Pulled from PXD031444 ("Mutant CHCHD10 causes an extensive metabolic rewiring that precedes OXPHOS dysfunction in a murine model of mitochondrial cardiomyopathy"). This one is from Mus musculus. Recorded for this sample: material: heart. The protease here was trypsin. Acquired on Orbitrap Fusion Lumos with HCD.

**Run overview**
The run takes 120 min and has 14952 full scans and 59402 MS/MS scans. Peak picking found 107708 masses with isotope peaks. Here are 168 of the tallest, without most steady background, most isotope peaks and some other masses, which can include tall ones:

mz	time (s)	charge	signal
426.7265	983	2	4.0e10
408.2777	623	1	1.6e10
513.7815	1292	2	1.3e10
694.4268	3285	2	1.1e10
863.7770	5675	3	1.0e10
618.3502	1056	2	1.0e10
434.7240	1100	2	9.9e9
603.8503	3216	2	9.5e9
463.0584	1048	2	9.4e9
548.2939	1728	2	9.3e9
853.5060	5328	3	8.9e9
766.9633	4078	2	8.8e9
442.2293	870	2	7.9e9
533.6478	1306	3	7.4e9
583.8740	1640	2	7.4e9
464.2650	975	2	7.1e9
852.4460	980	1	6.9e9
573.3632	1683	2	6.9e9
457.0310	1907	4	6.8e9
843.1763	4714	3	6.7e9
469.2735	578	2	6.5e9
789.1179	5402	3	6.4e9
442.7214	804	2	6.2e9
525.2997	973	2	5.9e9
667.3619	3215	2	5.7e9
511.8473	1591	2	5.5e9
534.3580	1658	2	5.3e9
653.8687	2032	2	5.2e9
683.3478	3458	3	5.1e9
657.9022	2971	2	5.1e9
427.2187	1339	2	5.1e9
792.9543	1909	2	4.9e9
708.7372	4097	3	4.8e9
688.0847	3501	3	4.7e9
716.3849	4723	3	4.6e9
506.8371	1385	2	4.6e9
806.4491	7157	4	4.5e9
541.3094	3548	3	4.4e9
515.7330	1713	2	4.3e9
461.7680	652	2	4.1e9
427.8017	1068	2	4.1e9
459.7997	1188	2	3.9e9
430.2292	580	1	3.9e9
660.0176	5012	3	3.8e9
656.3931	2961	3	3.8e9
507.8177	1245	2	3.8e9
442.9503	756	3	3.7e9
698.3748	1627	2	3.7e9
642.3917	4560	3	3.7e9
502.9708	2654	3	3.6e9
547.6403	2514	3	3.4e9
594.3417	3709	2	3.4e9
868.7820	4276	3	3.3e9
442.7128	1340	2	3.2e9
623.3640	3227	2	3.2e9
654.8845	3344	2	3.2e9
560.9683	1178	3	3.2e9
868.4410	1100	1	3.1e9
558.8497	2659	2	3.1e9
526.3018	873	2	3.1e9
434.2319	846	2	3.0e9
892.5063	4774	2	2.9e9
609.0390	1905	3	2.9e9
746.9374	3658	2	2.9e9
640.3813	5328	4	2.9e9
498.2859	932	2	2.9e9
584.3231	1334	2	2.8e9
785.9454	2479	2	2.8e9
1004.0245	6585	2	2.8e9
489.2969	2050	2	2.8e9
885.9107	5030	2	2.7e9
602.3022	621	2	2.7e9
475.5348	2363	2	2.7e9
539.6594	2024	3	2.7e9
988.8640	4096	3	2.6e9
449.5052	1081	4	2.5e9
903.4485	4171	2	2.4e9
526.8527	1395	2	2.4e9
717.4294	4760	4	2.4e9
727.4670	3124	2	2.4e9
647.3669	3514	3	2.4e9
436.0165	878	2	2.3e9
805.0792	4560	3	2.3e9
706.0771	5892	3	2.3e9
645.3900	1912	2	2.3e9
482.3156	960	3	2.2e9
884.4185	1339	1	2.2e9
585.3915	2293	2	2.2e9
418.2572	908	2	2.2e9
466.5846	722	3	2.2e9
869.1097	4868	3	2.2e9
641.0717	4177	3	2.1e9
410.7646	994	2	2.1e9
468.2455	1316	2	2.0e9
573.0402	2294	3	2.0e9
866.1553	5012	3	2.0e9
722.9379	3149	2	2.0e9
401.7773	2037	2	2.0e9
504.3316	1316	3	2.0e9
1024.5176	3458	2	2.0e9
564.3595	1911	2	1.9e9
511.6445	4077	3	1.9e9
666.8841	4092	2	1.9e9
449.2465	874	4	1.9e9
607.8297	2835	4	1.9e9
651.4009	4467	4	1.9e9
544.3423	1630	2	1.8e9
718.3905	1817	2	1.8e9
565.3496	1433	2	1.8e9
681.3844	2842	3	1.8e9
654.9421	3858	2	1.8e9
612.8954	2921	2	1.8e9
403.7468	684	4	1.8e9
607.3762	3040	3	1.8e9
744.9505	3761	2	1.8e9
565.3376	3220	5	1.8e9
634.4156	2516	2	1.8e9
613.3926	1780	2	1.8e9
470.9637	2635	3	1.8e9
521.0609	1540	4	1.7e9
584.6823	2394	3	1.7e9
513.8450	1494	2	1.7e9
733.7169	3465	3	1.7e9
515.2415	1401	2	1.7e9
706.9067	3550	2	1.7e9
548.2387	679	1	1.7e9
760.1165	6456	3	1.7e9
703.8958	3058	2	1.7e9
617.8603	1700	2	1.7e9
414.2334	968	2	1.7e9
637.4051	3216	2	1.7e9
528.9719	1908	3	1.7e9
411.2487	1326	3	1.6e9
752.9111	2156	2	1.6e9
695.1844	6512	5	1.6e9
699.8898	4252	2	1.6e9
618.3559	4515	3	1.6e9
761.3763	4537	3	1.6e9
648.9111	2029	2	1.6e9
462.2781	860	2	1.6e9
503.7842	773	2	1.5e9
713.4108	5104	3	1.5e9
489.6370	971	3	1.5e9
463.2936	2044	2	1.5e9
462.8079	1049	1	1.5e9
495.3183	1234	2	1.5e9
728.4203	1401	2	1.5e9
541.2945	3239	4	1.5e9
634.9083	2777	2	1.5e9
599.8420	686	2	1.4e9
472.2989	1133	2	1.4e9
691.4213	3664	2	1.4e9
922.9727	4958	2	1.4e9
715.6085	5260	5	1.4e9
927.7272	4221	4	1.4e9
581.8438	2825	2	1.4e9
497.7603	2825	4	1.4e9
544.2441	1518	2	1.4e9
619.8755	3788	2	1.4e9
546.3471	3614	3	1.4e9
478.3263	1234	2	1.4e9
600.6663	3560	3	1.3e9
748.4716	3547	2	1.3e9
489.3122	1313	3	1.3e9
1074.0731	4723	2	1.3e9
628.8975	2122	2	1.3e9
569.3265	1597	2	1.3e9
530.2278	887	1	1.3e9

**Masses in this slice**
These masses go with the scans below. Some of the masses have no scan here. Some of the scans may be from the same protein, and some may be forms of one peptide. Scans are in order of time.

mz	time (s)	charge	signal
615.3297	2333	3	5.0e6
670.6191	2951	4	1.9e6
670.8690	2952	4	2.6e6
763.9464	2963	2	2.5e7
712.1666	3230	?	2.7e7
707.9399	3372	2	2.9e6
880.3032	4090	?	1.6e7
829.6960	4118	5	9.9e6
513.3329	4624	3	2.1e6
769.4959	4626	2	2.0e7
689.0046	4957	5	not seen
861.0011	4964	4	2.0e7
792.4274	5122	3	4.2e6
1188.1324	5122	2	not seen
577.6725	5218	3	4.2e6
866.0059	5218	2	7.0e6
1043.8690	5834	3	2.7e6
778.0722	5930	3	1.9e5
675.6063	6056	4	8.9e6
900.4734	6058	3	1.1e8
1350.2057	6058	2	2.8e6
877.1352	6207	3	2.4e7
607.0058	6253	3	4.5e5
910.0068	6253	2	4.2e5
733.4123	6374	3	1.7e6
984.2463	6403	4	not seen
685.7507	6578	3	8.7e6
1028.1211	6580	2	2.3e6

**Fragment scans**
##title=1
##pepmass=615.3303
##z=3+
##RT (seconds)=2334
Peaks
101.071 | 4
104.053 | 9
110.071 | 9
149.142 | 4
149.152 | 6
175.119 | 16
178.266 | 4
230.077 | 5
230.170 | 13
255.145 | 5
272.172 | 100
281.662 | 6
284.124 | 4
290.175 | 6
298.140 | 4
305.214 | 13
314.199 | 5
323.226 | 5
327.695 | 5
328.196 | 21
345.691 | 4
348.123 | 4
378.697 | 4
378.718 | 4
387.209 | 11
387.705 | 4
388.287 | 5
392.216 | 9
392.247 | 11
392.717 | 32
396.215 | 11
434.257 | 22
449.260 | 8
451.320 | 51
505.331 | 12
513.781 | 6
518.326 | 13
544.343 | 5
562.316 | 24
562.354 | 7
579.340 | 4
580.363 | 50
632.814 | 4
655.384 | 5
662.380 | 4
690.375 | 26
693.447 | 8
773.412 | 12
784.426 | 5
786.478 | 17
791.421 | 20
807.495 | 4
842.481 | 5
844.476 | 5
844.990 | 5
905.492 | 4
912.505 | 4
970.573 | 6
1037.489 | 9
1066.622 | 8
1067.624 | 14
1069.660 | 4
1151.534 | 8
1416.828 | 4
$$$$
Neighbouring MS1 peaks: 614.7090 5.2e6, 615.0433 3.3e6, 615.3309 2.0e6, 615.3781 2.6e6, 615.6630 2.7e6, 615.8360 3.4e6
Match: [+304.2071]-EQQTMDNLEK[+304.2071]
Match probability: 99%
From: Tripartite motif-containing 55 (Trim55, G3X8Y1)
Fragment assignments: 101.071 is Q immonium; 104.053 is M immonium; 305.214 is tag ion; 348.123 is int. TMD; 434.257 is b1; 451.320 is y1; 562.316 is b2; 562.354 is y2-18; 580.363 is y2; 662.380 is a3; 690.375 is b3; 693.447 is y3; 773.412 is b4-18; 791.421 is b4; 807.495 is y4; 905.492 is y5-17; 1037.489 is b6; 1151.534 is b7

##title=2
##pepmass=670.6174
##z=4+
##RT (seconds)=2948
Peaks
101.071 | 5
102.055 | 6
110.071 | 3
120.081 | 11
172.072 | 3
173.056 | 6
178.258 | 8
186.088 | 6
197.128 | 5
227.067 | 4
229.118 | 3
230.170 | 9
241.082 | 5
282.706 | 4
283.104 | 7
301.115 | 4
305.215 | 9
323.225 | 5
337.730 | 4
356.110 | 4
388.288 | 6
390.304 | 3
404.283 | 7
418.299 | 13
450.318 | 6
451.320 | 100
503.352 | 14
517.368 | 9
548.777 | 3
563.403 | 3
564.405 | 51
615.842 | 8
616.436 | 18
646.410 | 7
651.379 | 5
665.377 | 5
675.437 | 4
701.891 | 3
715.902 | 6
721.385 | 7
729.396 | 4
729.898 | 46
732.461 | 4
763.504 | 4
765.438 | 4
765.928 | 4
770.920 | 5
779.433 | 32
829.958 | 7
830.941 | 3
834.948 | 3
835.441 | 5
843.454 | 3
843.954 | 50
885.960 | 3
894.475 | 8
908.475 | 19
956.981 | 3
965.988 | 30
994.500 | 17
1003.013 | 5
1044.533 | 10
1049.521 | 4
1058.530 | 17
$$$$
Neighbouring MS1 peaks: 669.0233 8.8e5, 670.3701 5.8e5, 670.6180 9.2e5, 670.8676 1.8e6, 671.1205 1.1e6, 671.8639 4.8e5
Match: [+304.2071]-IVENGQERVEVEEDGQLK[+304.2071]
Match probability: 99%
From: DnaJ homolog subfamily B member 6 (Dnajb6, O54946)
Fragment assignments: 101.071 is Q immonium; 102.055 is E immonium; 172.072 is int. NG; 173.056 is int. DG; 186.088 is int. GQ; 229.118 is int. VE; 282.706 is y2(2+); 283.104 is int. ENG-18; 301.115 is int. ENG; 305.215 is tag ion; 390.304 is a1; 418.299 is b1; 451.320 is y1; 517.368 is b2; 564.405 is y2; 615.842 is b8(2+); 646.410 is b3; 665.377 is b9(2+); 675.437 is y3-17; 721.385 is b10-17(2+); 729.898 is b10(2+); 732.461 is y4-17; 770.920 is b11-17(2+); 779.433 is b11(2+); 834.948 is b12-18(2+); 835.441 is b12-17(2+); 843.954 is b12(2+); 908.475 is b13(2+); 956.981 is b14-18(2+); 965.988 is b14(2+); 994.500 is b15(2+); 1049.521 is b16-18(2+); 1058.530 is b16(2+)

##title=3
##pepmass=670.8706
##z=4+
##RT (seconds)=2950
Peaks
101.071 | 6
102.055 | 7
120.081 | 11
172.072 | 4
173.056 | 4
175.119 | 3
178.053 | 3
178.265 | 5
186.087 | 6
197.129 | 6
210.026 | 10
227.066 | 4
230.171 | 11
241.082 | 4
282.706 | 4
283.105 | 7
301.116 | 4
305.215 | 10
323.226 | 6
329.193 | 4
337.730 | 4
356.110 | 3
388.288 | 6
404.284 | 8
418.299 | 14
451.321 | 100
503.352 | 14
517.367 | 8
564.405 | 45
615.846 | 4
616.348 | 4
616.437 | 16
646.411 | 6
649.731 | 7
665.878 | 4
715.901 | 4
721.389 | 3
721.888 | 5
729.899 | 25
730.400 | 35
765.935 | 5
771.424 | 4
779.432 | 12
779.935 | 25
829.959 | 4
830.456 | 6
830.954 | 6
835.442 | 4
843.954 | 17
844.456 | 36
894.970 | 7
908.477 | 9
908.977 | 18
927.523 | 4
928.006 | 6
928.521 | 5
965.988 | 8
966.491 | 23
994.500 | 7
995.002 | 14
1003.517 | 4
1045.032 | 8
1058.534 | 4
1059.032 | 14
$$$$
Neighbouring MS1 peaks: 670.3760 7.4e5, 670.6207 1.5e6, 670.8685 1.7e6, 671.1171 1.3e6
Match: [+304.2071]-IVENGQERVEVEEDGQLK[+304.2071] with an M+1 precursor
Match probability: 98%
From: DnaJ homolog subfamily B member 6 (Dnajb6, O54946)
Fragment assignments: 101.071 is Q immonium; 102.055 is E immonium; 172.072 is int. NG; 173.056 is int. DG; 186.087 is int. GQ; 282.706 is y2(2+); 283.105 is int. ENG-18; 301.116 is int. ENG; 305.215 is tag ion; 418.299 is b1; 451.321 is y1; 517.367 is b2; 564.405 is y2; 615.846 is b8(2+); 616.348 is b8(2+) isotope; 646.411 is b3; 721.389 is b10-17(2+); 721.888 is b10-17(2+) isotope; 729.899 is b10(2+); 730.400 is b10(2+) isotope; 779.432 is b11(2+); 779.935 is b11(2+) isotope; 835.442 is b12-17(2+); 843.954 is b12(2+); 844.456 is b12(2+) isotope; 908.477 is b13(2+); 908.977 is b13(2+) isotope; 927.523 is b6-18; 928.521 is b6-18 isotope; 965.988 is b14(2+); 966.491 is b14(2+) isotope; 994.500 is b15(2+); 995.002 is b15(2+) isotope; 1058.534 is b16(2+); 1059.032 is b16(2+) isotope

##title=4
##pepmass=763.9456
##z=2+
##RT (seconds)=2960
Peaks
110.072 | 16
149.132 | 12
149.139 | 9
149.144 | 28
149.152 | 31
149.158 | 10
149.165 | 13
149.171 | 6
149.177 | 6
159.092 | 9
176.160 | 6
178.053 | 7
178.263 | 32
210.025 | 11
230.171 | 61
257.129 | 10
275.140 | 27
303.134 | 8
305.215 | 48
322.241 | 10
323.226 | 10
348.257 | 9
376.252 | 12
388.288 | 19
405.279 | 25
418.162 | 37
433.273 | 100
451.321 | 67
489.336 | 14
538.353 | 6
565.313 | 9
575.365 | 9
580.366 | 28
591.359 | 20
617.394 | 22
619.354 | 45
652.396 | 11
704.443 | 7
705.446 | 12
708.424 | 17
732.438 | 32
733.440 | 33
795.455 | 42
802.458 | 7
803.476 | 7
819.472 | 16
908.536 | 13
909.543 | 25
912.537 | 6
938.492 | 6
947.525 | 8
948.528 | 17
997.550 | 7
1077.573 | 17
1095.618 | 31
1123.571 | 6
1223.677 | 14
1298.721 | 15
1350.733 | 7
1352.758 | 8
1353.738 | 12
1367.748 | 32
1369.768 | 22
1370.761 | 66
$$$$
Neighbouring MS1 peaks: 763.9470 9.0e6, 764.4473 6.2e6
Match: [+304.2071]-QWLSQEK[+304.2071]
Match probability: 99%
From: DnaJ homolog subfamily A member 4 (Dnaja4, Q9JMC3)
Fragment assignments: 159.092 is W immonium; 305.215 is tag ion; 405.279 is a1; 433.273 is b1; 451.321 is y1; 580.366 is y2; 591.359 is a2; 619.354 is b2; 704.443 is a3; 708.424 is y3; 732.438 is b3; 795.455 is y4; 819.472 is b4; 908.536 is y5; 947.525 is b5

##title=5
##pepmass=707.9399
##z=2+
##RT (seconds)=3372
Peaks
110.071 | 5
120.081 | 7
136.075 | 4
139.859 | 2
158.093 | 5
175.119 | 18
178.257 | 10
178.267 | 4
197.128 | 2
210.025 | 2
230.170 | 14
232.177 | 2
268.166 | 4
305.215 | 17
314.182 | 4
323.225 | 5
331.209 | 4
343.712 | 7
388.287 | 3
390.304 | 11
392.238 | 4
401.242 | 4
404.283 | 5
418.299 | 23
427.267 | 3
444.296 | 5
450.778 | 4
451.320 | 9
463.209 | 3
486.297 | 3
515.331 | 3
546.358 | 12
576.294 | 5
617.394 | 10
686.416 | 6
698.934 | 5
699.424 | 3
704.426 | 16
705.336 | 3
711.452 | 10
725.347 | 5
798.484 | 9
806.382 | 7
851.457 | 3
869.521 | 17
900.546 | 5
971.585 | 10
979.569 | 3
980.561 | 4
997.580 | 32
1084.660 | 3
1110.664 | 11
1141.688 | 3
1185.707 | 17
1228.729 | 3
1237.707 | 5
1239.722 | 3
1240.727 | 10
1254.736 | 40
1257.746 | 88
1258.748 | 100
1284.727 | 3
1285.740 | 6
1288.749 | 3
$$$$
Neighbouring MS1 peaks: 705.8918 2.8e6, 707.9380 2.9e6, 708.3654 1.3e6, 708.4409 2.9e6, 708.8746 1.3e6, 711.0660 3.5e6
Match: [+304.2071]-LQASPVALGVR
Match probability: 99%
From: Activator of 90 kDa heat shock protein ATPase homolog 2 (Ahsa2, Q8N9S3)
Fragment assignments: 158.093 is y1-17; 175.119 is y1; 268.166 is int. PVA; 305.215 is tag ion; 314.182 is y3-17; 331.209 is y3; 390.304 is a1; 418.299 is b1; 427.267 is y4-17; 444.296 is y4; 515.331 is y5; 546.358 is b2; 617.394 is b3; 686.416 is b4-18; 698.934 is precursor-18(2+); 699.424 is precursor-17(2+); 704.426 is b4; 711.452 is y7; 798.484 is y8; 869.521 is y9; 900.546 is b6; 971.585 is b7; 979.569 is y10-18; 980.561 is y10-17; 997.580 is y10; 1084.660 is b8; 1141.688 is b9

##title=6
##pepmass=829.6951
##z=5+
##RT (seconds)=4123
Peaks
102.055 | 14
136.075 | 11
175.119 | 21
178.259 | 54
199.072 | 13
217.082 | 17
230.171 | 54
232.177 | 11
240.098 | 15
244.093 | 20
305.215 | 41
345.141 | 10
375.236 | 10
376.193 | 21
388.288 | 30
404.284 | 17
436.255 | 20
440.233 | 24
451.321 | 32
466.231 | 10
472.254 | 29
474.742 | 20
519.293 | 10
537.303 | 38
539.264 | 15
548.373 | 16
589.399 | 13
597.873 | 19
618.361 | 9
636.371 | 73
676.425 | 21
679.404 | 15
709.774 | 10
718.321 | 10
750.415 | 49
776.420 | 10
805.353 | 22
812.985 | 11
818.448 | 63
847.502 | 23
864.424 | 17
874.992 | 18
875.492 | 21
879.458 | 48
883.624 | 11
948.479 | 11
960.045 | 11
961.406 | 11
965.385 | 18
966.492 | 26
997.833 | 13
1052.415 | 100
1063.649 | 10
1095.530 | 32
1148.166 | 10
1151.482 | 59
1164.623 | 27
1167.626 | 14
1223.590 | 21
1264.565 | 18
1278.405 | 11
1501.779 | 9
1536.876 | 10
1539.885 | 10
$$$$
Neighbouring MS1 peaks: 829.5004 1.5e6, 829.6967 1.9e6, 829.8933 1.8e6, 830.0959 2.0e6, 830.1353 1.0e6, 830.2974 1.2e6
Match: [+304.2071]-VK[+304.2071]ETQYYDILGVK[+304.2071]PSASPEEIK[+304.2071]K[+304.2071] with an M+1 precursor
Match probability: 99%
From: DnaJ homolog subfamily A member 4 (Dnaja4, Q9JMC3)
Fragment assignments: 102.055 is E immonium; 136.075 is Y immonium; 305.215 is tag ion; 404.284 is b1; 451.321 is y1; 597.873 is b5(2+); 676.425 is y6(2+); 679.404 is b6(2+); 818.448 is b8(2+); 847.502 is y10(2+); 874.992 is b9(2+); 875.492 is b9(2+) isotope; 883.624 is y2; 960.045 is b11(2+); 1063.649 is y11(2+)

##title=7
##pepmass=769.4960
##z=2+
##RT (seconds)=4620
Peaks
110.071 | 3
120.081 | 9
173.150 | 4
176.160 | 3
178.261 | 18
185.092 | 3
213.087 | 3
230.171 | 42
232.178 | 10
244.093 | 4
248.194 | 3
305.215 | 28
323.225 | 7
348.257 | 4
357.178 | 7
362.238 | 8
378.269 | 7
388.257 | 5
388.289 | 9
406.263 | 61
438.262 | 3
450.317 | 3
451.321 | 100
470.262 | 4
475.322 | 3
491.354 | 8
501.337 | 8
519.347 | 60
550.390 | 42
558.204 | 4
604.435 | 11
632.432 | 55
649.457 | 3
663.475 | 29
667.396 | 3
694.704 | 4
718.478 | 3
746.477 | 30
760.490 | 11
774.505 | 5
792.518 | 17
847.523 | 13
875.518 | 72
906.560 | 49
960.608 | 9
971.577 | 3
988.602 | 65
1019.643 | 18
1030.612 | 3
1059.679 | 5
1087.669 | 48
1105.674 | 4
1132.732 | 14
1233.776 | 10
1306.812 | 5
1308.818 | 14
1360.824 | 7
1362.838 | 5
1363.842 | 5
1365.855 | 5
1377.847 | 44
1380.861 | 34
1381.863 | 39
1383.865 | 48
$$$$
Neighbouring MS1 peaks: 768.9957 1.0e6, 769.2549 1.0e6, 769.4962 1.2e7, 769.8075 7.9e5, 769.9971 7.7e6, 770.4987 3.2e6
Match: [+304.2071]-TLINELVK[+304.2071]
Match probability: 99%
From: Cytoplasmic dynein 1 heavy chain 1 (Dync1h1, Q9JHU4)
Fragment assignments: 244.093 is int. NE; 305.215 is tag ion; 357.178 is int. INE; 378.269 is a1; 406.263 is b1; 451.321 is y1; 470.262 is int. LINE; 491.354 is a2; 501.337 is b2-18; 519.347 is b2; 550.390 is y2; 604.435 is a3; 632.432 is b3; 663.475 is y3; 718.478 is a4; 746.477 is b4; 760.490 is precursor-18(2+); 774.505 is y4-18; 792.518 is y4; 847.523 is a5; 875.518 is b5; 906.560 is y5; 960.608 is a6; 971.577 is b6-17; 988.602 is b6; 1019.643 is y6; 1059.679 is a7; 1087.669 is b7; 1132.732 is y7

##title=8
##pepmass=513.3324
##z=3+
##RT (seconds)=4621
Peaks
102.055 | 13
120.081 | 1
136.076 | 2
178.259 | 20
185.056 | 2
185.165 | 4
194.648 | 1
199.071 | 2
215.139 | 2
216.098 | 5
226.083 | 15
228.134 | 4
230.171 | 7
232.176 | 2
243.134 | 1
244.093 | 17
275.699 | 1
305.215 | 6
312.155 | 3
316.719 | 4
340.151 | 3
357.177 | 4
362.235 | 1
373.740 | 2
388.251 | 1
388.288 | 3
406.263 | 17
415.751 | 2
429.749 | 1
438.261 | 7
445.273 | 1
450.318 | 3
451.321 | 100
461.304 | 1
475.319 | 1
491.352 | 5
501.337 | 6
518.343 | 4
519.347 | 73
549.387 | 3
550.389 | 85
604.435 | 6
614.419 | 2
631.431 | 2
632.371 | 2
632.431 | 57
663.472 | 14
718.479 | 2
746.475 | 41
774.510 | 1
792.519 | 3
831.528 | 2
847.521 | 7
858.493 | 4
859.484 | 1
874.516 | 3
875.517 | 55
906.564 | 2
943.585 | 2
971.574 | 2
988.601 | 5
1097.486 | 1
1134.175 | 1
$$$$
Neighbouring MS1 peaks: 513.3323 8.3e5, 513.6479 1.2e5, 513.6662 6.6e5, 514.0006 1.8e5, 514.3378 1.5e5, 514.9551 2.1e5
Same neutral mass as scan 7, in a different charge state and at about the same time. Shared peaks include that scan's b4, b5, b6, y1, y2, y3, y4 and y5.
Match: [+304.2071]-TLINELVK[+304.2071]
Match probability: 99%
From: Cytoplasmic dynein 1 heavy chain 1 (Dync1h1, Q9JHU4)
Fragment assignments: 102.055 is E immonium; 215.139 is int. EL-28; 216.098 is int. NE-28; 226.083 is int. NE-18; 228.134 is int. IN; 243.134 is int. EL; 244.093 is int. NE; 275.699 is y2(2+); 305.215 is tag ion; 357.177 is int. INE; 388.251 is y4-17(2+); 406.263 is b1; 445.273 is y5-17(2+); 451.321 is y1; 491.352 is a2; 501.337 is b2-18; 519.347 is b2; 550.389 is y2; 604.435 is a3; 614.419 is b3-18; 632.431 is b3; 663.472 is y3; 718.479 is a4; 746.475 is b4; 774.510 is y4-18; 792.519 is y4; 847.521 is a5; 858.493 is b5-17; 875.517 is b5; 906.564 is y5; 971.574 is b6-17; 988.601 is b6

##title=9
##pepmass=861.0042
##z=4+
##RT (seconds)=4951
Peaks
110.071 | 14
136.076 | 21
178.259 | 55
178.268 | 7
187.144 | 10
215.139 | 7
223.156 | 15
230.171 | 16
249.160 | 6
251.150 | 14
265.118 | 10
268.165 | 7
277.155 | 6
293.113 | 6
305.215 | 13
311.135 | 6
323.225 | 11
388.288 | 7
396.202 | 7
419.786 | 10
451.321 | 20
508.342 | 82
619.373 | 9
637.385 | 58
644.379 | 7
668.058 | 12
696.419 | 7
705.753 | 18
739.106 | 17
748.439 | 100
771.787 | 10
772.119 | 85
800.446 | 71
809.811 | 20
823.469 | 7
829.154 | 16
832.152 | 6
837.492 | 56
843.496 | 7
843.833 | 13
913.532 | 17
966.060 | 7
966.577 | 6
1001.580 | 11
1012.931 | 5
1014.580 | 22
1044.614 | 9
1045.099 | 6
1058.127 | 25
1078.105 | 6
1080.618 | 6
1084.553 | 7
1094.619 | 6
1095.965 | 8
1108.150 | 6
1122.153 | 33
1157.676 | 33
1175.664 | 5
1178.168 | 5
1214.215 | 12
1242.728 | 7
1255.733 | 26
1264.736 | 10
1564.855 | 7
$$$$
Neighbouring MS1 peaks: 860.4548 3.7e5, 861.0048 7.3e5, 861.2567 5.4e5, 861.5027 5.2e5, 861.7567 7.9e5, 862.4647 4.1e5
Match: [+304.2071]-TK[+304.2071]PVTGNLRPEEALQALTIYEGK[+304.2071]
Match probability: 99%
From: Cytoplasmic dynein 1 heavy chain 1 (Dync1h1, Q9JHU4)
Fragment assignments: 136.076 is Y immonium; 187.144 is int. LT-28; 215.139 is int. LT; 249.160 is int. IY-28; 265.118 is int. YE-28; 277.155 is int. IY; 293.113 is int. YE; 305.215 is tag ion; 419.786 is b2(2+); 451.321 is y1; 508.342 is y2; 619.373 is y3-18; 637.385 is y3; 644.379 is b12(3+); 668.058 is b13(3+); 705.753 is b14(3+); 748.439 is b15(3+); 772.119 is b16(3+); 800.446 is y4; 809.811 is b17(3+); 843.496 is b18(3+); 843.833 is b18(3+) isotope; 913.532 is y5; 966.060 is b12(2+); 1001.580 is b13(2+); 1014.580 is y6; 1058.127 is b14(2+); 1122.153 is b15(2+); 1157.676 is b16(2+); 1214.215 is b17(2+); 1255.733 is b18-18(2+); 1264.736 is b18(2+)

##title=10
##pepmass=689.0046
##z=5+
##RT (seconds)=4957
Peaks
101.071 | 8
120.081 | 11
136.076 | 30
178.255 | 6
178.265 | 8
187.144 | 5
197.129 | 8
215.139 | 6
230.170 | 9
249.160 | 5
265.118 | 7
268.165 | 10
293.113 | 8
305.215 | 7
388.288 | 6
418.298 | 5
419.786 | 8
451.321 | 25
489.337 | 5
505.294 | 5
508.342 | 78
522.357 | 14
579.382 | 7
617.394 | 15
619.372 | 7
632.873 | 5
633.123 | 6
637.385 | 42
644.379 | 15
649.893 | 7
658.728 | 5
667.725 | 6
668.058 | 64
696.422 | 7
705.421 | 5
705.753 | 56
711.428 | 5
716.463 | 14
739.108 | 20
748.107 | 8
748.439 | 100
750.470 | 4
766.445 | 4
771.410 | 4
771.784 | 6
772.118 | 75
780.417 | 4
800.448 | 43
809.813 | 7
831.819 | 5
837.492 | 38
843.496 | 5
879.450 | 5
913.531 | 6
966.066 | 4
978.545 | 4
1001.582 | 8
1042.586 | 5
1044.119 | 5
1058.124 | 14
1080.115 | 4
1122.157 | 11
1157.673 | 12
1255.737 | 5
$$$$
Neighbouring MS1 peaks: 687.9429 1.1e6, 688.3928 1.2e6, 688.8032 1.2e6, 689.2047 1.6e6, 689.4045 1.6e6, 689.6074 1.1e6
The same neutral mass as scan 9, at another charge and at about the same time. Recurring here: that scan's b16(3+), b17(3+), b18(3+), y1, y2, y3, y4 and y5.
Match: [+304.2071]-TK[+304.2071]PVTGNLRPEEALQALTIYEGK[+304.2071]
Match probability: 99%
From: Cytoplasmic dynein 1 heavy chain 1 (Dync1h1, Q9JHU4)
Fragment assignments: 101.071 is Q immonium; 136.076 is Y immonium; 187.144 is int. LT-28; 197.129 is int. PV; 215.139 is int. LT; 265.118 is int. YE-28; 293.113 is int. YE; 305.215 is tag ion; 419.786 is b2(2+); 451.321 is y1; 508.342 is y2; 619.372 is y3-18; 637.385 is y3; 644.379 is b12(3+); 668.058 is b13(3+); 705.753 is b14(3+); 711.428 is y10-18(2+); 748.439 is b15(3+); 772.118 is b16(3+); 800.448 is y4; 809.813 is b17(3+); 843.496 is b18(3+); 913.531 is y5; 966.066 is b12(2+); 1001.582 is b13(2+); 1058.124 is b14(2+); 1122.157 is b15(2+); 1157.673 is b16(2+); 1255.737 is b18-18(2+)

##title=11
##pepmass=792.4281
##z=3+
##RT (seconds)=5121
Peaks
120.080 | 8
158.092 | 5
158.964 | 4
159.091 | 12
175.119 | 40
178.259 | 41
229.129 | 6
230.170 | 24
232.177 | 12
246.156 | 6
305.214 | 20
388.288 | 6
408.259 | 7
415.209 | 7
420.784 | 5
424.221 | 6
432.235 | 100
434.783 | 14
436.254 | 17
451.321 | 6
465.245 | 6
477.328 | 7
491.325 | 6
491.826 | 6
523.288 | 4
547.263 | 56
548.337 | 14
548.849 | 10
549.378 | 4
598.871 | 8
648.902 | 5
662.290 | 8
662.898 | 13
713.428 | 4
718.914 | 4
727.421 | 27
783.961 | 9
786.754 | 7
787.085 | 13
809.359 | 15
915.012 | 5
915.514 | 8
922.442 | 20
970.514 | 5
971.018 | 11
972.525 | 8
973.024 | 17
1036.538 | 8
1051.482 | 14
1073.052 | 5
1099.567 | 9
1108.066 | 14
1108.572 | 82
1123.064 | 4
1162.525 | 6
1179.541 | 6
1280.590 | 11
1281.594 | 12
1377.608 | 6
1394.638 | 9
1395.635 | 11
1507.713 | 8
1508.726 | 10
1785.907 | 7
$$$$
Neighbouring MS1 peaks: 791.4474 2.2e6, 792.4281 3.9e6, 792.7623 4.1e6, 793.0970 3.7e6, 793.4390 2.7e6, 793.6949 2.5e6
Match: [+304.2071]-MK[+304.2071]LNTQEIFDDWAR
Match probability: 99%
From: Cytoplasmic dynein 1 heavy chain 1 (Dync1h1, Q9JHU4)
Fragment assignments: 120.080 is F immonium; 158.092 is y1-17; 159.091 is W immonium; 175.119 is y1; 229.129 is y2-17; 246.156 is y2; 305.214 is tag ion; 408.259 is a1; 415.209 is y3-17; 432.235 is y3; 434.783 is b2(2+); 436.254 is b1; 491.325 is b3(2+); 491.826 is b3(2+) isotope; 547.263 is y4; 598.871 is b5(2+); 662.290 is y5; 662.898 is b6(2+); 718.914 is b7-17(2+); 727.421 is b7(2+); 783.961 is b8(2+); 786.754 is precursor-17(3+); 787.085 is precursor-17(3+) isotope; 809.359 is y6; 915.012 is b10(2+); 915.514 is b10(2+) isotope; 922.442 is y7; 970.514 is y13(2+); 971.018 is y13(2+) isotope; 972.525 is b11(2+); 973.024 is b11(2+) isotope; 1051.482 is y8; 1162.525 is y9-17; 1179.541 is y9; 1280.590 is y10; 1281.594 is y10 isotope; 1377.608 is y11-17; 1394.638 is y11; 1395.635 is y11 isotope; 1507.713 is y12; 1508.726 is y12 isotope

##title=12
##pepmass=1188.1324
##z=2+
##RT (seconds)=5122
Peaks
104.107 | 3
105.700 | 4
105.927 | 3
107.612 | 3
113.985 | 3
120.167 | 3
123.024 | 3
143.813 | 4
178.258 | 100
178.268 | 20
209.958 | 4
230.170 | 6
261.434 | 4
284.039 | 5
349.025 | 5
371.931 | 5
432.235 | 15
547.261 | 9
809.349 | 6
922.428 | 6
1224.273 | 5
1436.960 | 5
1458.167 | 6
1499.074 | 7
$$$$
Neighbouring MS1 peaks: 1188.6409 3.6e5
Same neutral mass as scan 11, in a different charge state and at about the same time. Recurring here: scan 11's y3, y4, y6 and y7.
Match: [+304.2071]-MK[+304.2071]LNTQEIFDDWAR
Match probability: 90%
From: Cytoplasmic dynein 1 heavy chain 1 (Dync1h1, Q9JHU4)
Fragment assignments: 432.235 is y3; 547.261 is y4; 809.349 is y6; 922.428 is y7

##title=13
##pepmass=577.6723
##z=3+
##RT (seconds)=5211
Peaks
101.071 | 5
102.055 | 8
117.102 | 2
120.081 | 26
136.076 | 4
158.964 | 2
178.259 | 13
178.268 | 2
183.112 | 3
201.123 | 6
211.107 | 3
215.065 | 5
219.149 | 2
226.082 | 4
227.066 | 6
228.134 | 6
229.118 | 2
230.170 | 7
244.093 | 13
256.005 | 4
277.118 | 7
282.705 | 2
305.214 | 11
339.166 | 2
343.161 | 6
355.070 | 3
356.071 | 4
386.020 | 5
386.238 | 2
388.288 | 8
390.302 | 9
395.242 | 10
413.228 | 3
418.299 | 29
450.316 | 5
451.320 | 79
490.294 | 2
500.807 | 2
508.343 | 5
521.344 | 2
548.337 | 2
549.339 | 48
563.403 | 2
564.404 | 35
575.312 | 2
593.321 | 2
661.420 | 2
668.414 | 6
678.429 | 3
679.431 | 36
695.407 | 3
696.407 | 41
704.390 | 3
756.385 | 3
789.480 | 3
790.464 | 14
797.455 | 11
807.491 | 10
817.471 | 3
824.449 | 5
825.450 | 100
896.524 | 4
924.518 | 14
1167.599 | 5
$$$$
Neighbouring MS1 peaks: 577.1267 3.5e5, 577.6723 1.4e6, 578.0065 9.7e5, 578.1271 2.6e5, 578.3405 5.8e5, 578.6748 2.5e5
Match: [+304.2071]-IMFEVQDLK[+304.2071]
Match probability: 99%
From: Cytoplasmic dynein 1 heavy chain 1 (Dync1h1, Q9JHU4)
Fragment assignments: 101.071 is Q immonium; 102.055 is E immonium; 120.081 is F immonium; 201.123 is int. EV-28; 211.107 is int. EV-18; 228.134 is int. VQ; 229.118 is int. EV; 244.093 is int. QD; 277.118 is int. FE; 282.705 is y2(2+); 305.214 is tag ion; 343.161 is int. VQD; 390.302 is a1; 395.242 is y4-18(2+); 418.299 is b1; 451.320 is y1; 521.344 is a2; 549.339 is b2; 564.404 is y2; 661.420 is y3-18; 668.414 is a3; 679.431 is y3; 696.407 is b3; 789.480 is y4-18; 790.464 is y4-17; 797.455 is a4; 807.491 is y4; 825.450 is b4; 896.524 is a5; 924.518 is b5; 1167.599 is b7

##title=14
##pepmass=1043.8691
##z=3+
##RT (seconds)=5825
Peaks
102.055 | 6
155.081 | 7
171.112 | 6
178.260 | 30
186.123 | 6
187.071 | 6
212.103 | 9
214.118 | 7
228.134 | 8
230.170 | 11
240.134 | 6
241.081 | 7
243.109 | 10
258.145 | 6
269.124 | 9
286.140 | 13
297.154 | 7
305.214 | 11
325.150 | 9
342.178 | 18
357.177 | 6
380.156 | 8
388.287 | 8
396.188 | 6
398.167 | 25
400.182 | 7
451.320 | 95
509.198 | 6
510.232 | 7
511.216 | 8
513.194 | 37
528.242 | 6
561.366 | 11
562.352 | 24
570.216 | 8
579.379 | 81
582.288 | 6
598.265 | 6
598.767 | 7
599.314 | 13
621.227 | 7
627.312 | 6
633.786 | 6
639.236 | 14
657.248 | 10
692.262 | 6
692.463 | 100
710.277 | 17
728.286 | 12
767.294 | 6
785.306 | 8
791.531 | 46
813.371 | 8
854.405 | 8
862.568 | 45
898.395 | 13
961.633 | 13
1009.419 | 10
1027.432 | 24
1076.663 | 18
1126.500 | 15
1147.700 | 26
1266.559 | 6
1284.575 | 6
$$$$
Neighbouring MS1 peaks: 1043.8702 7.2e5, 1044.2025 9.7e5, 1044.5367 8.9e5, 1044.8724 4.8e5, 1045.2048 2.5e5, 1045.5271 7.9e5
Match: [+42.0106]-SEPGGGEDGSAGLEVSAVQNVADVAVLQK[+304.2071]
Match probability: 90%
From: Cytoplasmic dynein 1 heavy chain 1 (Dync1h1, Q9JHU4)
Fragment assignments: 102.055 is a1; 155.081 is int. PG; 171.112 is int. GL; 186.123 is int. NV-28; 187.071 is int. GE; 212.103 is int. PGG; 214.118 is int. NV; 228.134 is int. VQ; 240.134 is int. VSA-18; 241.081 is b2-18; 243.109 is int. QN; 258.145 is int. VSA; 269.124 is int. PGGG; 286.140 is int. VAD; 305.214 is tag ion; 342.178 is int. VQN; 357.177 is int. ADVA; 398.167 is int. PGGGE; 400.182 is int. NVAD; 451.320 is y1; 509.198 is b6-18; 513.194 is int. PGGGED; 561.366 is y2-18; 562.352 is y2-17; 579.379 is y2; 692.463 is y3; 791.531 is y4; 862.568 is y5; 961.633 is y6; 1076.663 is y7; 1147.700 is y8

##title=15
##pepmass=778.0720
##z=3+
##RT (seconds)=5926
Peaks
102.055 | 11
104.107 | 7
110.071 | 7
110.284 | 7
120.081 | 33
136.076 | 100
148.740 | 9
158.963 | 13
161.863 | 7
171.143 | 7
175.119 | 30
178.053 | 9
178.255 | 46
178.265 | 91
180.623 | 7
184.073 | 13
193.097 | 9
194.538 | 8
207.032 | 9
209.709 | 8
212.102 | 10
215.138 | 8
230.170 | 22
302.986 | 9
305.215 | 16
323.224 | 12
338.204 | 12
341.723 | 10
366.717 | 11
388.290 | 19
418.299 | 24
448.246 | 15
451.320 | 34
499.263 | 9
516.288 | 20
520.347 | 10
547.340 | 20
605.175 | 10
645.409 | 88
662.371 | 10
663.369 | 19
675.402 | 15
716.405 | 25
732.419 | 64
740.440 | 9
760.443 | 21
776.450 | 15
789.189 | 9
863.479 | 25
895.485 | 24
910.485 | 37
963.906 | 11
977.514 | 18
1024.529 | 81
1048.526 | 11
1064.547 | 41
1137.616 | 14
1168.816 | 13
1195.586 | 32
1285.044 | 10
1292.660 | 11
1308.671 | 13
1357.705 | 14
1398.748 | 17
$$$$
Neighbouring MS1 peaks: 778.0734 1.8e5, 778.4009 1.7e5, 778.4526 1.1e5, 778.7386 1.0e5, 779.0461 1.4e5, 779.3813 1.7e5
Match: [+304.2071]-LEQGYEIMSNFTVNLNR
Match probability: 99%
From: Tripartite motif-containing 55 (Trim55, G3X8Y1)
Fragment assignments: 102.055 is E immonium; 120.081 is F immonium; 136.076 is Y immonium; 175.119 is y1; 305.215 is tag ion; 418.299 is b1; 499.263 is y4-17; 516.288 is y4; 547.340 is b2; 675.402 is b3; 716.405 is y6; 732.419 is b4; 863.479 is y7; 895.485 is b5; 977.514 is y8; 1024.529 is b6; 1064.547 is y9; 1137.616 is b7; 1195.586 is y10; 1308.671 is y11

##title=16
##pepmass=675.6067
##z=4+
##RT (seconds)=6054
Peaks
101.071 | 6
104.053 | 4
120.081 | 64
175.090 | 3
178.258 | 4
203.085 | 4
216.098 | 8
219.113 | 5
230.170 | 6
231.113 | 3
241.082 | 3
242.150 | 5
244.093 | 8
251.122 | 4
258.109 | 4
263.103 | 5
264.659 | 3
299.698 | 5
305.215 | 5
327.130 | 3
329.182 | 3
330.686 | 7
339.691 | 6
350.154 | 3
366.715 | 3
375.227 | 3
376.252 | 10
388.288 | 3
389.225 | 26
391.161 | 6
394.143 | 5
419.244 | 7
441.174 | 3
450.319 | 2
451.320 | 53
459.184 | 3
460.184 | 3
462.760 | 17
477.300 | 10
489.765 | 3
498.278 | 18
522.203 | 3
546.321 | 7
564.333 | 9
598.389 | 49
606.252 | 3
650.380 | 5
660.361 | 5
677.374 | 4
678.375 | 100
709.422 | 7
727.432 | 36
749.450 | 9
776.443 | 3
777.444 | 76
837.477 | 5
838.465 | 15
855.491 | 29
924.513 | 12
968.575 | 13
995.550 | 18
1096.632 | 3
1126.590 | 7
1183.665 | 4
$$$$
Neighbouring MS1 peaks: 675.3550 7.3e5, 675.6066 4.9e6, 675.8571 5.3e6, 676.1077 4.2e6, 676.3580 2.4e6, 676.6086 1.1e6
Match: [+304.2071]-ATSNVFAMFDQSQIQEFK[+304.2071]
Match probability: 99%
From: Myosin regulatory light chain 12B (Myl12b, Q3THE2) (or a close relative)
Fragment assignments: 101.071 is Q immonium; 104.053 is M immonium; 120.081 is F immonium; 175.090 is int. AM-28; 203.085 is int. AM; 216.098 is int. QS; 219.113 is int. FA; 242.150 is int. QI; 244.093 is int. DQ; 258.109 is int. QE; 263.103 is int. FD; 299.698 is y2(2+); 305.215 is tag ion; 329.182 is int. SQI; 350.154 is int. FAM; 376.252 is b1; 391.161 is int. FDQ; 394.143 is int. MFD; 419.244 is y4-18(2+); 451.320 is y1; 459.184 is int. DQSQ; 477.300 is b2; 522.203 is int. MFDQ; 546.321 is b3-18; 564.333 is b3; 598.389 is y2; 650.380 is a4; 660.361 is b4-18; 678.375 is b4; 709.422 is y3-18; 727.432 is y3; 749.450 is a5; 777.444 is b5; 837.477 is y4-18; 838.465 is y4-17; 855.491 is y4; 924.513 is b6; 968.575 is y5; 995.550 is b7; 1096.632 is y6; 1126.590 is b8; 1183.665 is y7

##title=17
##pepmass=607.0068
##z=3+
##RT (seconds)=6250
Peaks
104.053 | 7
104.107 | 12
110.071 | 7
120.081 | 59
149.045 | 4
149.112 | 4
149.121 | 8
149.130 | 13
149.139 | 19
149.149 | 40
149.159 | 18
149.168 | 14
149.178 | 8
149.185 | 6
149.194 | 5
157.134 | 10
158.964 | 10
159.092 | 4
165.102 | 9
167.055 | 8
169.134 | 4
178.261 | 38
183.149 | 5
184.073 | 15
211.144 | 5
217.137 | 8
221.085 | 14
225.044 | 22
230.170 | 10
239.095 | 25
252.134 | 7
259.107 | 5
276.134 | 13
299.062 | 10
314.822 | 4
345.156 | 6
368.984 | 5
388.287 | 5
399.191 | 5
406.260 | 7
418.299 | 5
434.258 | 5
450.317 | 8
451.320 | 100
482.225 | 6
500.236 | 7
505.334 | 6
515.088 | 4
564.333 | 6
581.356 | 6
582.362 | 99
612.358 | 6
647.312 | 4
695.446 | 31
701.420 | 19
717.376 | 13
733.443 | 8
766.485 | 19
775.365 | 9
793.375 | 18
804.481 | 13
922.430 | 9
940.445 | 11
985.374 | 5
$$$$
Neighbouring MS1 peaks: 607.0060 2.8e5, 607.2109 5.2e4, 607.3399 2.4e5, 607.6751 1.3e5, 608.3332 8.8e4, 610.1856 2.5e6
Match: FQSISTEFLALMK[+304.2071]
Match probability: 99%
From: Cytoplasmic dynein 1 heavy chain 1 (Dync1h1, Q9JHU4)
Fragment assignments: 104.053 is M immonium; 120.081 is F immonium; 259.107 is b2-17; 276.134 is b2; 345.156 is b3-18; 451.320 is y1; 582.362 is y2; 647.312 is b6-17; 695.446 is y3; 766.485 is y4; 775.365 is b7-18; 793.375 is b7; 922.430 is b8-18; 940.445 is b8

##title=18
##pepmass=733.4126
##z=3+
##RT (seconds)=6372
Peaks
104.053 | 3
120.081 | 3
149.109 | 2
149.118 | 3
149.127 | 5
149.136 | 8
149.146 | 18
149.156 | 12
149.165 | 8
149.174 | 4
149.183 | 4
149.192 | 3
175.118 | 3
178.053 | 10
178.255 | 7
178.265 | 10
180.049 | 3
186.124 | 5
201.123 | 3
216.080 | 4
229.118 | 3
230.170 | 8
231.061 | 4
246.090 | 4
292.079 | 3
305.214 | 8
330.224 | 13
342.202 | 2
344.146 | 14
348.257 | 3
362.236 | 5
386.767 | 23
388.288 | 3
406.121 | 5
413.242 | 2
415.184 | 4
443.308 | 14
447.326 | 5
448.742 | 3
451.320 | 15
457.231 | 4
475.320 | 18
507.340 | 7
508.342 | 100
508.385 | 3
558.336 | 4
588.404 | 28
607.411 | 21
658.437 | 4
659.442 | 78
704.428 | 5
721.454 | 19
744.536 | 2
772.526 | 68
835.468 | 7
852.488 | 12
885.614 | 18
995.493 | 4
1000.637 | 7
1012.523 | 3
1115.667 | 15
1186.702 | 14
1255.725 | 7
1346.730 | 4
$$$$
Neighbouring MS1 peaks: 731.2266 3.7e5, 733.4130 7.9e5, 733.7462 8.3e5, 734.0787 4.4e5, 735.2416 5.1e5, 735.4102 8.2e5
Match: [+304.2071]-GIIAILDDAC[+57.0215]MNVGK[+304.2071]
Match probability: 99%
From: Unconventional myosin-Id (Myo1d, Q5SYD0)
Fragment assignments: 104.053 is M immonium; 201.123 is int. LD-28; 229.118 is int. LD; 231.061 is int. DD; 246.090 is int. MN; 292.079 is int. C[+57.0215]M; 305.214 is tag ion; 342.202 is int. ILD; 344.146 is int. LDD; 362.236 is b1; 406.121 is int. C[+57.0215]MN; 413.242 is int. AILD; 415.184 is int. LDDA; 447.326 is a2; 451.320 is y1; 457.231 is int. ILDD; 475.320 is b2; 508.342 is y2; 588.404 is b3; 607.411 is y3; 659.442 is b4; 704.428 is y4-17; 721.454 is y4; 744.536 is a5; 772.526 is b5; 835.468 is y5-17; 852.488 is y5; 885.614 is b6; 995.493 is y6-17; 1000.637 is b7; 1012.523 is y6; 1115.667 is b8; 1186.702 is b9; 1346.730 is b10

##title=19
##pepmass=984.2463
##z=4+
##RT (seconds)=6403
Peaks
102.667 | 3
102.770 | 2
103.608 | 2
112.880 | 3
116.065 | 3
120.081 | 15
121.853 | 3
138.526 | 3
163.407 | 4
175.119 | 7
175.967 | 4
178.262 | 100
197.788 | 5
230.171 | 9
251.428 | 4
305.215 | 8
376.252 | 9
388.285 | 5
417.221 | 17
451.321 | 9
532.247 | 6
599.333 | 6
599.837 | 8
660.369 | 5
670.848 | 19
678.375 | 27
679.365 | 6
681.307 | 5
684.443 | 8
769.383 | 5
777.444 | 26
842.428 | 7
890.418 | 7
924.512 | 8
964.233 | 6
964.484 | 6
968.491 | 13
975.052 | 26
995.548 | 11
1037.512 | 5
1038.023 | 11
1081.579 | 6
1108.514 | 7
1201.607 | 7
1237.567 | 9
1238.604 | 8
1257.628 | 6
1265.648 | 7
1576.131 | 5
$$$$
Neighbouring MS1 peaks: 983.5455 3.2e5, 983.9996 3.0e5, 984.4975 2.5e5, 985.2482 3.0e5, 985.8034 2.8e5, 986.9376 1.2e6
Compared with scan 16, this peptide measures about 1234.56 Da heavier. Recurring here: scan 16's b1, b4, b5, b6 and b7.
Match: [+304.2071]-ATSNVFAM[+15.9949]FDQSQIQEFK[+304.2071]EAFNMIDQNR
Match probability: 99%
From: Myosin regulatory light chain 12B (Myl12b, Q3THE2) (or a close relative)
Fragment assignments: 120.081 is F immonium; 175.119 is y1; 305.215 is tag ion; 376.252 is b1; 417.221 is y3; 532.247 is y4; 660.369 is b4-18; 678.375 is b4; 777.444 is b5; 890.418 is y7; 924.512 is b6; 964.484 is y13-18(2+); 995.548 is b7; 1037.512 is y14(2+); 1108.514 is y9; 1201.607 is y17(2+); 1237.567 is y10; 1265.648 is y18(2+)

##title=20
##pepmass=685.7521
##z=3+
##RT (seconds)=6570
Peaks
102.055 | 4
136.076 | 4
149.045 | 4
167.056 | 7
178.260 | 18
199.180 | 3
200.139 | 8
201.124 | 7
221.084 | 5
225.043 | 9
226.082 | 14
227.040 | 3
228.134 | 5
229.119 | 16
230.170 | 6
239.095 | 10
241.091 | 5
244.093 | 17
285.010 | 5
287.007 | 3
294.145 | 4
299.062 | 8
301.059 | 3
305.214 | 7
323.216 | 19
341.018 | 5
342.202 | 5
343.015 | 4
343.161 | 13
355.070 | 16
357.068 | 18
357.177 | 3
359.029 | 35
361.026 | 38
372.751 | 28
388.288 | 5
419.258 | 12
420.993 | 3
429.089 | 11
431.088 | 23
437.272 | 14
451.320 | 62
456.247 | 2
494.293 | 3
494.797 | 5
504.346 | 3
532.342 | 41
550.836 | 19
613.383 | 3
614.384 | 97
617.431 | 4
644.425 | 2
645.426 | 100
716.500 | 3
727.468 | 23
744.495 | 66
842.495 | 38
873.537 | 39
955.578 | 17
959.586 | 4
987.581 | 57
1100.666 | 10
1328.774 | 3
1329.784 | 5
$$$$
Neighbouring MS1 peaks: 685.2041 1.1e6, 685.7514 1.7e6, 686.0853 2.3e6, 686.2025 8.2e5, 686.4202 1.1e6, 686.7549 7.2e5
Match: [+304.2071]-NLLVENIIDIYK[+304.2071]
Match probability: 99%
From: Tripartite motif-containing 55 (Trim55, G3X8Y1) (or a close relative)
Fragment assignments: 102.055 is E immonium; 136.076 is Y immonium; 200.139 is int. NI-28; 201.124 is int. VE-28; 226.082 is int. EN-18; 228.134 is int. NI; 229.119 is int. VE; 244.093 is int. EN; 305.214 is tag ion; 342.202 is int. LVE; 343.161 is int. VEN; 357.177 is int. ENI; 419.258 is b1; 451.320 is y1; 456.247 is int. LVEN; 504.346 is a2; 532.342 is b2; 614.384 is y2; 617.431 is a3; 645.426 is b3; 716.500 is a4; 727.468 is y3; 744.495 is b4; 842.495 is y4; 873.537 is b5; 955.578 is y5; 959.586 is a6; 987.581 is b6; 1100.666 is b7; 1328.774 is b9; 1329.784 is b9 isotope

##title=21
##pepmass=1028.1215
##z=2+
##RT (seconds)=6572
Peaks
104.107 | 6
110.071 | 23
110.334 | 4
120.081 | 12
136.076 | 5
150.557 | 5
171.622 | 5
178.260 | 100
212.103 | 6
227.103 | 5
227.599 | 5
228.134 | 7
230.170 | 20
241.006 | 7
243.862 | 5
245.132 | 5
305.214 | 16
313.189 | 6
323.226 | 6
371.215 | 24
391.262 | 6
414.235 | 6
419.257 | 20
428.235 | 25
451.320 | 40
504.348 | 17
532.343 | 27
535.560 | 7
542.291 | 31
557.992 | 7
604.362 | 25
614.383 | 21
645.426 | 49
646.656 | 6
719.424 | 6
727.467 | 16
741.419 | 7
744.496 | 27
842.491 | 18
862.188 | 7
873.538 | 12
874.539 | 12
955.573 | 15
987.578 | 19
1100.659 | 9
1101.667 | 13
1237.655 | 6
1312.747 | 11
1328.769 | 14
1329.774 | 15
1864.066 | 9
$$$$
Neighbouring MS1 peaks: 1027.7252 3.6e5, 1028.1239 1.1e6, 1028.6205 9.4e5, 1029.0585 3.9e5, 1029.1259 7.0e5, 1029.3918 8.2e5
The same neutral mass as scan 20, at another charge and at about the same time. The peaks in common include scan 20's b6, b7, b9, y1, y2, y3, y4 and y5.
Match: [+304.2071]-NLLVENIIDIYK[+304.2071]
Match probability: 99%
From: Tripartite motif-containing 55 (Trim55, G3X8Y1) (or a close relative)
Fragment assignments: 136.076 is Y immonium; 228.134 is int. NI; 305.214 is tag ion; 391.262 is a1; 419.257 is b1; 451.320 is y1; 504.348 is a2; 532.343 is b2; 614.383 is y2; 645.426 is b3; 727.467 is y3; 744.496 is b4; 842.491 is y4; 873.538 is b5; 874.539 is b5 isotope; 955.573 is y5; 987.578 is b6; 1100.659 is b7; 1328.769 is b9; 1329.774 is b9 isotope

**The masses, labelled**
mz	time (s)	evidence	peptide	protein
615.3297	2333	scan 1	[+304.2071]-EQQTMDNLEK[+304.2071]	Trim55
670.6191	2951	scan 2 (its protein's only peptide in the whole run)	[+304.2071]-IVENGQERVEVEEDGQLK[+304.2071]	Dnajb6 (rests on one peptide)
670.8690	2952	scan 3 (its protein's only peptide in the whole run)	[+304.2071]-IVENGQERVEVEEDGQLK[+304.2071] with an M+1 precursor	Dnajb6 (rests on one peptide)
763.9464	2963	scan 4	[+304.2071]-QWLSQEK[+304.2071]	Dnaja4
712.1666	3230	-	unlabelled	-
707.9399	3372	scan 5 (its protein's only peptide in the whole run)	[+304.2071]-LQASPVALGVR	Ahsa2 (rests on one peptide)
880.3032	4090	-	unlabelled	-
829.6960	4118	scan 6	[+304.2071]-VK[+304.2071]ETQYYDILGVK[+304.2071]PSASPEEIK[+304.2071]K[+304.2071] with an M+1 precursor	Dnaja4
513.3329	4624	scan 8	[+304.2071]-TLINELVK[+304.2071]	Dync1h1
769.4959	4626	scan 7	[+304.2071]-TLINELVK[+304.2071]	Dync1h1
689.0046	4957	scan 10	[+304.2071]-TK[+304.2071]PVTGNLRPEEALQALTIYEGK[+304.2071]	Dync1h1
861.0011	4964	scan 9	[+304.2071]-TK[+304.2071]PVTGNLRPEEALQALTIYEGK[+304.2071]	Dync1h1
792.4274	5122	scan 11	[+304.2071]-MK[+304.2071]LNTQEIFDDWAR	Dync1h1
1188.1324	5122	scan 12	[+304.2071]-MK[+304.2071]LNTQEIFDDWAR	Dync1h1
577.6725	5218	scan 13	[+304.2071]-IMFEVQDLK[+304.2071]	Dync1h1
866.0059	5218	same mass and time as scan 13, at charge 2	[+304.2071]-IMFEVQDLK[+304.2071]	Dync1h1
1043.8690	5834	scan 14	[+42.0106]-SEPGGGEDGSAGLEVSAVQNVADVAVLQK[+304.2071]	Dync1h1
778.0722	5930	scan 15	[+304.2071]-LEQGYEIMSNFTVNLNR	Trim55
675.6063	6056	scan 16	[+304.2071]-ATSNVFAMFDQSQIQEFK[+304.2071]	Myl12b (or a close relative)
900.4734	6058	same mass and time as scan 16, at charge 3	[+304.2071]-ATSNVFAMFDQSQIQEFK[+304.2071]	Myl12b (or a close relative)
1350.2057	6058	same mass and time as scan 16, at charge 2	[+304.2071]-ATSNVFAMFDQSQIQEFK[+304.2071]	Myl12b (or a close relative)
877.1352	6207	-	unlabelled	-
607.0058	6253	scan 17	FQSISTEFLALMK[+304.2071]	Dync1h1
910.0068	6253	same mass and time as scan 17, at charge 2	FQSISTEFLALMK[+304.2071]	Dync1h1
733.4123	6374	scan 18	[+304.2071]-GIIAILDDAC[+57.0215]MNVGK[+304.2071]	Myo1d
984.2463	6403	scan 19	[+304.2071]-ATSNVFAM[+15.9949]FDQSQIQEFK[+304.2071]EAFNMIDQNR	Myl12b (or a close relative)
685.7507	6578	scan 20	[+304.2071]-NLLVENIIDIYK[+304.2071]	Trim55 (or a close relative)
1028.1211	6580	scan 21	[+304.2071]-NLLVENIIDIYK[+304.2071]	Trim55 (or a close relative)

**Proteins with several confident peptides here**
- Scans 1, 15, 20 and 21: 3 peptides of Tripartite motif-containing 55 (Trim55, G3X8Y1). These scans cover residues 13-22, 98-109 and 300-316 of its 545 residues. 1 of the peptides could also come from a close relative.
- Scans 4 and 6: 2 peptides of DnaJ homolog subfamily A member 4 (Dnaja4, Q9JMC3). These scans cover residues 2-24 and 333-339 of its 397 residues.
- Scans 7, 8, 9, 10, 11, 12, 13, 14 and 17: 6 peptides of Cytoplasmic dynein 1 heavy chain 1 (Dync1h1, Q9JHU4). These scans cover residues 2-30, 689-702, 1262-1284, 1566-1578, 2339-2347 and 4448-4455 of its 4644 residues.
- Scans 16 and 19: 2 peptides of Myosin regulatory light chain 12B (Myl12b, Q3THE2). These scans cover residues 18-45 of its 172 residues. Each could also come from a close relative.